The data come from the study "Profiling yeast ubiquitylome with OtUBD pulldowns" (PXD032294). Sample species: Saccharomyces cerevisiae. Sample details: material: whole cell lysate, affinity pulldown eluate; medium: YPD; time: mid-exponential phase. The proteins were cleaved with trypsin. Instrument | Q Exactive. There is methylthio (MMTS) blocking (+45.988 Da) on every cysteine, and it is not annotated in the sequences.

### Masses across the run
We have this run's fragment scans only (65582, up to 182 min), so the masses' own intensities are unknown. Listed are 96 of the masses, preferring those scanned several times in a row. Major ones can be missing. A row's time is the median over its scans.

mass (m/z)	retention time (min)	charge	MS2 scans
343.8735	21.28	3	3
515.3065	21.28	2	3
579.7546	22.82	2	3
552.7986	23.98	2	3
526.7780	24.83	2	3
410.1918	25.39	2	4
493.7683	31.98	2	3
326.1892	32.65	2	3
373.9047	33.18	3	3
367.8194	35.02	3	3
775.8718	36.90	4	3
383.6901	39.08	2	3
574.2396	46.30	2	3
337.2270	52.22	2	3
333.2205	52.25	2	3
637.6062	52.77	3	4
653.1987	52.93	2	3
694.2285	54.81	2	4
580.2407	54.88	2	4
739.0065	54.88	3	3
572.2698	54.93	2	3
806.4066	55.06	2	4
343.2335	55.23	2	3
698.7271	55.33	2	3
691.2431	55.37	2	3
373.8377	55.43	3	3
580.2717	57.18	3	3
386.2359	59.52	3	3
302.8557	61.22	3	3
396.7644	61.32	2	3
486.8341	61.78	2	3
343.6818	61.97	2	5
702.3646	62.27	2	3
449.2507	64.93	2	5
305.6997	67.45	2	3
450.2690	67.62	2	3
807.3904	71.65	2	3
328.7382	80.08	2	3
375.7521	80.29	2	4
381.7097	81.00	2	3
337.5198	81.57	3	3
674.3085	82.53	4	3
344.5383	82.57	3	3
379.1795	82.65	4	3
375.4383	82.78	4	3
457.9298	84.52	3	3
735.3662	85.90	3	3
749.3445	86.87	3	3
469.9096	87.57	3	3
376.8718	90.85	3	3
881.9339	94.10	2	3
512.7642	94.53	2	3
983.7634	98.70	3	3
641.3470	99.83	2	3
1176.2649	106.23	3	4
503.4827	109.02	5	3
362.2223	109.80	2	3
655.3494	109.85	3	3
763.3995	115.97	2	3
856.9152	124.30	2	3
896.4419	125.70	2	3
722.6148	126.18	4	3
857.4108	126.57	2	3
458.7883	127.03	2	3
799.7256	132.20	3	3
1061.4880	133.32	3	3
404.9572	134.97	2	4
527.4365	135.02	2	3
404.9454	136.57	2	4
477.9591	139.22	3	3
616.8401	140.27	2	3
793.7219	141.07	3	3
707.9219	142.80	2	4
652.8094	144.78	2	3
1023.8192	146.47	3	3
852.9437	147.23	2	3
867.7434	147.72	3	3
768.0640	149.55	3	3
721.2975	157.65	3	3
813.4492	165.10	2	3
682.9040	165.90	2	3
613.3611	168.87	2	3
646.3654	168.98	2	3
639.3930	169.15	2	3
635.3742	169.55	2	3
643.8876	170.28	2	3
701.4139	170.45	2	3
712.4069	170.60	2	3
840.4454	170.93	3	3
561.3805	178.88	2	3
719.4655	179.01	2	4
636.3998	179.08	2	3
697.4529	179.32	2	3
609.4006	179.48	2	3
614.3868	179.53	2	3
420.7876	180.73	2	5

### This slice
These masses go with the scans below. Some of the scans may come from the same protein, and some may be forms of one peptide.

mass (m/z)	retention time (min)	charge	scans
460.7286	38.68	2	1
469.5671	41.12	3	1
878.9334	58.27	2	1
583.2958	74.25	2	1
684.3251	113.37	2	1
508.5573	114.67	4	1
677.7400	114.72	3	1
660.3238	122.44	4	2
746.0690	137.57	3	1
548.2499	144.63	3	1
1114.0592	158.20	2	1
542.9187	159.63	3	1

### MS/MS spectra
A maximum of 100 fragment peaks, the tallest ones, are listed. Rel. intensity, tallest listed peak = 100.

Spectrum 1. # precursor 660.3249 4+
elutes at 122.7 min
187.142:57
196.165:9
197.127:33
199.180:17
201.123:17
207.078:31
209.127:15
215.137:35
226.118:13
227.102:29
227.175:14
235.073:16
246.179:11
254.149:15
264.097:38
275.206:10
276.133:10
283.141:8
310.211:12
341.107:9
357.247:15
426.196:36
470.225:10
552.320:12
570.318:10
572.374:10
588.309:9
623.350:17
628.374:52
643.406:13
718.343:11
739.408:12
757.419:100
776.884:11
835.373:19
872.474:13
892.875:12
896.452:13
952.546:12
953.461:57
Assignment: M[+15.9949]SPEQALLSLHADYIGGDTANYKK
Match confidence: probable, 90%
Not ruled out: none close
Ions assigned: 953.46 y9, 207.08 a2, 623.35 y5, 235.07 b2, 896.45 y8, 552.32 y4, 776.88 y14++, 275.21 y2

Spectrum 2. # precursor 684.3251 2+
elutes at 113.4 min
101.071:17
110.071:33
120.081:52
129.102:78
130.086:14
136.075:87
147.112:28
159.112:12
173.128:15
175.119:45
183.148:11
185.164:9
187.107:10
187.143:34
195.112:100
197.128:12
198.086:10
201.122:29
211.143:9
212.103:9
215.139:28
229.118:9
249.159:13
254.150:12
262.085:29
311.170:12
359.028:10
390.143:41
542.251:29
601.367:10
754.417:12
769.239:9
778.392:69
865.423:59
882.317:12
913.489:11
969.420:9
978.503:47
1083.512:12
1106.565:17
Assignment: M[+15.9949]NQLSPFEMVR
Match confidence: confident, 99%
Not ruled out: none close
Ions assigned: 778.39 y6, 865.42 y7, 120.08 immonium F, 978.50 y8, 175.12 y1, 390.14 b3, 262.09 b2, 101.07 immonium Q, 1106.57 y9, 198.09 b2-CH4SO

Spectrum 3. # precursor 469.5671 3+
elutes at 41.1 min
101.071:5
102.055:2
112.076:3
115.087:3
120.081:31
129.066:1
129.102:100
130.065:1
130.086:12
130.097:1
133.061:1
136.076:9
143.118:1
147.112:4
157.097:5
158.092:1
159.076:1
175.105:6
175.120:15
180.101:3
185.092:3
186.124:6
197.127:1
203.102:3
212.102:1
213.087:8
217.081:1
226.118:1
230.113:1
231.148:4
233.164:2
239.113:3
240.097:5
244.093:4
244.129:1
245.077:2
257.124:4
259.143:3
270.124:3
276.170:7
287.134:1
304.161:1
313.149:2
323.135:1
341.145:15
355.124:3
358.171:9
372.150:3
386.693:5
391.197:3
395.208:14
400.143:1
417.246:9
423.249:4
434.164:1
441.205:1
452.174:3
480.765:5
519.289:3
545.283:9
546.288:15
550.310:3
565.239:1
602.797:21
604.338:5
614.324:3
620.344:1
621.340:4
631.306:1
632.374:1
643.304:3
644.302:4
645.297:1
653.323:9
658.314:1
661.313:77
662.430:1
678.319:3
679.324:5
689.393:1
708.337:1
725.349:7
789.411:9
Assignment: TTDEDRVNSTLR
Match confidence: confident, 99%
Not ruled out: none close
Ions assigned: 602.80 y10++, 175.12 y1, 653.32 y11++, 545.28 y9++, 186.12 y3-H2O++, 175.11 a2, 480.77 y8++, 423.25 y7++, 185.09 b2-H2O, 203.10 b2, 102.06 immonium E, 689.39 y6, 158.09 y1-NH3
Likely also present: FKDELER [z=2] - 276.17 b2, 304.16 y2, 391.20 b3, 417.25 y3, 546.29 y4, 661.31 y5, 789.41 y6

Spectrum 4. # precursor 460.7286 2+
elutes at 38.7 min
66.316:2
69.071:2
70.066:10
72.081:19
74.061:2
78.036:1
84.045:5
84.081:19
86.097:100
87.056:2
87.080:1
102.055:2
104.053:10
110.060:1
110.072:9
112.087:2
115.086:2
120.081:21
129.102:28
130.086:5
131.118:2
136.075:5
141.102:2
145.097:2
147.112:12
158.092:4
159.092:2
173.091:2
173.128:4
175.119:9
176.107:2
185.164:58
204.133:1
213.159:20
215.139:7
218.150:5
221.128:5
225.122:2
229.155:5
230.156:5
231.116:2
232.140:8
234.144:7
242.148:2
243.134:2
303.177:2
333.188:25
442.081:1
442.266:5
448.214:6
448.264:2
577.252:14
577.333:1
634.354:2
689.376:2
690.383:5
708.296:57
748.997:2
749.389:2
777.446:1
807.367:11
Assignment: IVMEDGTR
Match confidence: confident, 99%
Not ruled out: none close
Ions assigned: 86.10 immonium L/I, 185.16 a2, 708.30 y6, 333.19 y3, 213.16 b2, 72.08 immonium V, 577.25 y5, 807.37 y7, 104.05 immonium M, 175.12 y1, 448.21 y4, 84.05 immonium E-H2O, 158.09 y1-NH3, 102.06 immonium E, 74.06 immonium T, 112.09 immonium R-NH3, 231.12 VM internal

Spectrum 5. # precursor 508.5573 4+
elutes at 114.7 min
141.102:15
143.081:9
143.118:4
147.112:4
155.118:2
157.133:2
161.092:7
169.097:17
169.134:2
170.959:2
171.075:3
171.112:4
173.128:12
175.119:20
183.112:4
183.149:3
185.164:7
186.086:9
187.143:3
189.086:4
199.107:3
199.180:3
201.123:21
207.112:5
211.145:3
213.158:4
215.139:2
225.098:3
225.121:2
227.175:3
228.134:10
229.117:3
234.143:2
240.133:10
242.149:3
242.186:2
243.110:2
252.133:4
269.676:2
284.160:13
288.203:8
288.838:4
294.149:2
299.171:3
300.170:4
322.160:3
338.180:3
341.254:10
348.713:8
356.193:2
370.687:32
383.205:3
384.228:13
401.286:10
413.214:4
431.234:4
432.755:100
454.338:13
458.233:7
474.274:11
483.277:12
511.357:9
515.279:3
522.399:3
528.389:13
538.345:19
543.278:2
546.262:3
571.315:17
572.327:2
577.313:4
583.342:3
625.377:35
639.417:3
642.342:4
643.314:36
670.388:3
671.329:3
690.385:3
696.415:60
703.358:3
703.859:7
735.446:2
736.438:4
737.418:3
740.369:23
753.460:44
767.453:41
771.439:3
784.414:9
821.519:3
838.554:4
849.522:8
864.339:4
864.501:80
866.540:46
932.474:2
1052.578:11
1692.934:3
Assignment: KLVIGQGGLLSTPAASHIIR
Match confidence: confident, 99%
Not ruled out: none close
Ions assigned: 432.76 y8++, 864.50 y8, 696.42 y6, 866.54 b9, 753.46 b8, 767.45 y7, 625.38 y5, 201.12 LS internal, 175.12 y1, 538.35 y4, 169.10 PA internal, 141.10 PA-CO internal, 454.34 b4, 384.23 y7++, 483.28 y9++, 173.13 LS-CO internal, 1052.58 y10, 474.27 y9-H2O++, 341.25 b3, 401.29 y3, 228.13 GGL internal, 240.13 PAA internal, 511.36 b5, 186.09 GQ internal, 143.08 AA internal, 348.71 y6++, 288.20 y2, 849.52 b9-NH3, 161.09 ST-CO internal, 185.16 LV-CO internal, 838.55 a9, 189.09 ST internal, 736.44 b8-NH3, 183.11 LS-H2O internal, 143.12 IG-CO internal, 288.84 y8+++, 213.16 LV internal, 171.11 IG internal, 199.18 LL-CO internal, 583.34 y11++, 338.18 SHI internal, 227.18 LL internal, 171.08 ST-H2O internal, 199.11 TP internal, 299.17 IGQ internal, 225.10 SH internal, 639.42 b6, 735.45 b8-H2O, 242.19 b2, 356.19 IGQG internal, 243.11 GQG internal, 269.68 y4++

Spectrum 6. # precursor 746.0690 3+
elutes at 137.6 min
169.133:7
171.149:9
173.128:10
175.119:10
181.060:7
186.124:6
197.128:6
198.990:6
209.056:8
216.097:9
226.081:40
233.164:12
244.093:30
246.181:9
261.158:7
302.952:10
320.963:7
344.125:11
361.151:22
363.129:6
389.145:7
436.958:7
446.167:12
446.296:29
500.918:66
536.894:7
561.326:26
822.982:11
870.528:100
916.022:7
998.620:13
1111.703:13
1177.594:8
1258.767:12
Assignment: ENYGQTADVFLKPVIN[+0.9840]SIVK
Match confidence: probable, 90%
Not ruled out: none close
Ions assigned: 870.53 y8, 226.08 b2-H2O, 244.09 b2, 446.30 y4, 561.33 y5, 1111.70 y10, 998.62 y9, 446.17 b4-H2O, 1258.77 y11, 233.16 FL-CO internal, 822.98 y15++, 246.18 y2, 216.10 a2, 261.16 FL internal, 169.13 PV-CO internal, 389.15 b3-H2O, 197.13 PV internal

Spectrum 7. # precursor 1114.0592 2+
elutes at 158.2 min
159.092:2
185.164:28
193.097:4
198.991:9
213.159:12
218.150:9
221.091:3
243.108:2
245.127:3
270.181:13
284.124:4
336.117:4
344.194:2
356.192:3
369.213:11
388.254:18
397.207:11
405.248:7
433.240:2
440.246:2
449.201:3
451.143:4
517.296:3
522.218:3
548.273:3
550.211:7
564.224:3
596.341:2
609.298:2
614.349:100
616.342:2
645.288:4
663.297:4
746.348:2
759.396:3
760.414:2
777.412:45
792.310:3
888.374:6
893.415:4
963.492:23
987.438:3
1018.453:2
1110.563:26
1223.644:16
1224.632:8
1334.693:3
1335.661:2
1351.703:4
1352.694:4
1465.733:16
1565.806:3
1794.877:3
Assignment: VIGYDDVNQLFWYPEGIAK
Match confidence: confident, 99%
Not ruled out: none close
Ions assigned: 614.35 y6, 777.41 y7, 185.16 a2, 1110.56 y9, 963.49 y8, 388.25 y4, 1223.64 y10, 1465.73 y12, 270.18 b3, 213.16 b2, 397.21 PEGI internal, 218.15 y2, 405.25 a4, 1352.69 y11 M+1, 451.14 GYDD internal, 663.30 b6, 284.12 PEG internal, 336.12 GYD internal, 645.29 b6-H2O, 1351.70 y11, 193.10 GY-CO internal, 548.27 b5, 517.30 y5, 449.20 IGYD internal, 1794.88 y15, 759.40 y7-H2O, 987.44 b9-NH3, 1334.69 y11-NH3, 356.19 NQL internal, 221.09 GY internal, 596.34 y6-H2O, 433.24 b4, 159.09 immonium W, 243.11 NQ internal

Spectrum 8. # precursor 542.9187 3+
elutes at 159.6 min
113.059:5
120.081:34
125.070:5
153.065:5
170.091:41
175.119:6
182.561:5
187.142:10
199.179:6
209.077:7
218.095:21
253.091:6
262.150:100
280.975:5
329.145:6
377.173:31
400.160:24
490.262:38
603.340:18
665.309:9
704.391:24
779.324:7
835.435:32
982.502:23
Assignment: NMFDHFMTLLDSR
Match confidence: confident, 99%
Not ruled out: none close
Ions assigned: 262.15 y2, 490.26 y4, 120.08 immonium F, 835.44 y7, 377.17 y3, 400.16 FDH internal, 704.39 y6, 982.50 y8, 218.10 a2, 603.34 y5, 253.09 DH internal, 175.12 y1

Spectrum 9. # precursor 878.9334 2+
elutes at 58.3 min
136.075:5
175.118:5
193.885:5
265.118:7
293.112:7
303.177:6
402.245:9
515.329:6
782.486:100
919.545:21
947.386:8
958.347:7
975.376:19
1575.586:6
Assignment: YEDQSTNHPVAIVGAR
Match confidence: probable, 90%
Not ruled out: none close
Ions assigned: 782.49 y8, 919.55 y9, 975.38 b8, 402.25 y4, 947.39 a8, 293.11 b2, 958.35 b8-NH3, 265.12 a2, 303.18 y3, 515.33 y5, 175.12 y1, 136.08 immonium Y

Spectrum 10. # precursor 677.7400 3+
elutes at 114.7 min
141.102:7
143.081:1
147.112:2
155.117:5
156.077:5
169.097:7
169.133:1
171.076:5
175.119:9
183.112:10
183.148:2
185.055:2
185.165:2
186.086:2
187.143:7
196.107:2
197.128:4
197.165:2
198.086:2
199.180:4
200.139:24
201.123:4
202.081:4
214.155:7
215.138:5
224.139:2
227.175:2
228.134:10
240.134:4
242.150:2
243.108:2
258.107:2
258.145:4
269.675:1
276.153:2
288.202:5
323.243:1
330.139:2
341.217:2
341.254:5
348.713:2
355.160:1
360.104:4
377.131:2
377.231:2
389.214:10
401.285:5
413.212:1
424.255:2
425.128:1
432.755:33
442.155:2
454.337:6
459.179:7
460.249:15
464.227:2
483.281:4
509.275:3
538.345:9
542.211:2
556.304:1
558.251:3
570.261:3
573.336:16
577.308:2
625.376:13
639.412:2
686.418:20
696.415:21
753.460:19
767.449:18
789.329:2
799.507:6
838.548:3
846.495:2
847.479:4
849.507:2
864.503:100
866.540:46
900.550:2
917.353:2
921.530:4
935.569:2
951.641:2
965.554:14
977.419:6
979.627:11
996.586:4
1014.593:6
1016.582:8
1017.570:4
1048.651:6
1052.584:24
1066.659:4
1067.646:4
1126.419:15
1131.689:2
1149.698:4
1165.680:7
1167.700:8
The same neutral mass as scan 5, at another charge and at about the same time. Recurring here: that scan's y5, y6, y6++, y7, y8, y8++, y9++ and y10.
Assignment: KLVIGQGGLLSTPAASHIIR
Match confidence: confident, 99%
Not ruled out: none close
Ions assigned: 864.50 y8, 866.54 b9, 432.76 y8++, 1052.58 y10, 696.42 y6, 753.46 b8, 767.45 y7, 965.55 y9, 625.38 y5, 979.63 b10, 228.13 GGL internal, 183.11 LS-H2O internal, 175.12 y1, 538.35 y4, 1167.70 b12, 1165.68 y11, 141.10 PA-CO internal, 169.10 PA internal, 1048.65 b11-H2O, 454.34 b4, 288.20 y2, 401.29 y3, 341.25 b3, 847.48 y8-NH3, 483.28 y9++, 240.13 PAA internal, 1149.70 b12-H2O, 1066.66 b11, 201.12 LS internal, 199.18 LL-CO internal, 838.55 a9, 341.22 GGLL internal, 227.18 LL internal, 639.41 b6, 243.11 GQG internal, 464.23 PAASH internal, 846.50 y8-H2O, 849.51 b9-NH3, 348.71 y6++, 577.31 PAASHI internal, 377.23 b8++, 186.09 GQ internal, 269.68 y4++, 143.08 AA internal, 323.24 b3-H2O

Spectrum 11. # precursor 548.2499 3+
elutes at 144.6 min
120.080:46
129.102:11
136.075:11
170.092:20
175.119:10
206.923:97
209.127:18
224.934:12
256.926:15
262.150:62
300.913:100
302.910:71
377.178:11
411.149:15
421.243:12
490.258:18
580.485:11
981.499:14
Compared with scan 8, the neutral mass is about 15.99 Da heavier. Recurring here: scan 8's y1, y2, y3 and y4.
Assignment: NMFDHFM[+15.9949]TLLDSR
Match confidence: likely, 75%
Not ruled out: NM[+15.9949]FDHFMTLLDSR - unlikely, 10%
The doubt is over which residue is modified.
Ions assigned (top candidate): 262.15 y2, 120.08 immonium F, 490.26 y4, 377.18 y3, 175.12 y1

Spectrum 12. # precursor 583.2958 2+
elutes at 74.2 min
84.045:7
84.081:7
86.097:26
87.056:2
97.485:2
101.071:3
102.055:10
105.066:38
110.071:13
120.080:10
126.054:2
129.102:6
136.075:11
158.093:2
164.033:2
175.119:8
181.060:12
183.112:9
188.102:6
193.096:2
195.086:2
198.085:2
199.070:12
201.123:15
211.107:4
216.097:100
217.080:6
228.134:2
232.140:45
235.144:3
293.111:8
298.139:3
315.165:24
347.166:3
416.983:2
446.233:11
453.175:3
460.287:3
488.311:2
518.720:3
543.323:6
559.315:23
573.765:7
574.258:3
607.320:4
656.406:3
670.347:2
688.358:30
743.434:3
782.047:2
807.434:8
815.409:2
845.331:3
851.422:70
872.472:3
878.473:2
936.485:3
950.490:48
Assignment: SQVYEIVDGR
Match confidence: confident, 99%
Not ruled out: none close
Ions assigned: 216.10 b2, 851.42 y7, 950.49 y8, 232.14 y2, 688.36 y6, 86.10 immonium L/I, 315.17 b3, 559.32 y5, 199.07 b2-NH3, 136.08 immonium Y, 446.23 y4, 102.06 immonium E, 293.11 YE internal, 175.12 y1, 84.05 immonium E-H2O, 188.10 a2, 347.17 y3, 298.14 b3-NH3, 101.07 immonium Q, 670.35 y6-H2O, 198.09 b2-H2O, 228.13 QV internal, 158.09 y1-NH3

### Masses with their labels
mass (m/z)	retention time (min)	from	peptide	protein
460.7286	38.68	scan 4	IVMEDGTR	GSC2
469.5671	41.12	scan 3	TTDEDRVNSTLR	GSC2
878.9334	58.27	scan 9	YEDQSTNHPVAIVGAR	GSC2
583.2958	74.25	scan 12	SQVYEIVDGR	GSC2
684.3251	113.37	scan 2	M[+15.9949]NQLSPFEMVR	GSC2
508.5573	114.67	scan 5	KLVIGQGGLLSTPAASHIIR	PGM1
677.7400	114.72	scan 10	KLVIGQGGLLSTPAASHIIR	PGM1
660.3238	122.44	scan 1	M[+15.9949]SPEQALLSLHADYIGGDTANYKK	GSC2
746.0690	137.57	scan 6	ENYGQTADVFLKPVIN[+0.9840]SIVK	PGM1
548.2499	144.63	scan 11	NMFDHFM[+15.9949]TLLDSR (site uncertain)	GSC2
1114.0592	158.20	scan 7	VIGYDDVNQLFWYPEGIAK	GSC2
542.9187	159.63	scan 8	NMFDHFMTLLDSR	GSC2

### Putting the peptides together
- Scans 1, 2, 3, 4, 7, 8, 9, 11 and 12: 8 peptides of 1,3-beta-glucan synthase component GSC2 (GSC2, P40989). These scans cover residues 203-215, 219-242, 312-322, 386-395, 406-432, 1158-1173 and 1609-1620 of its 1895 residues.
- Scans 5, 6 and 10: 2 peptides of Phosphoglucomutase 1 (PGM1, P33401). These scans cover residues 85-104 and 534-553 of its 570 residues.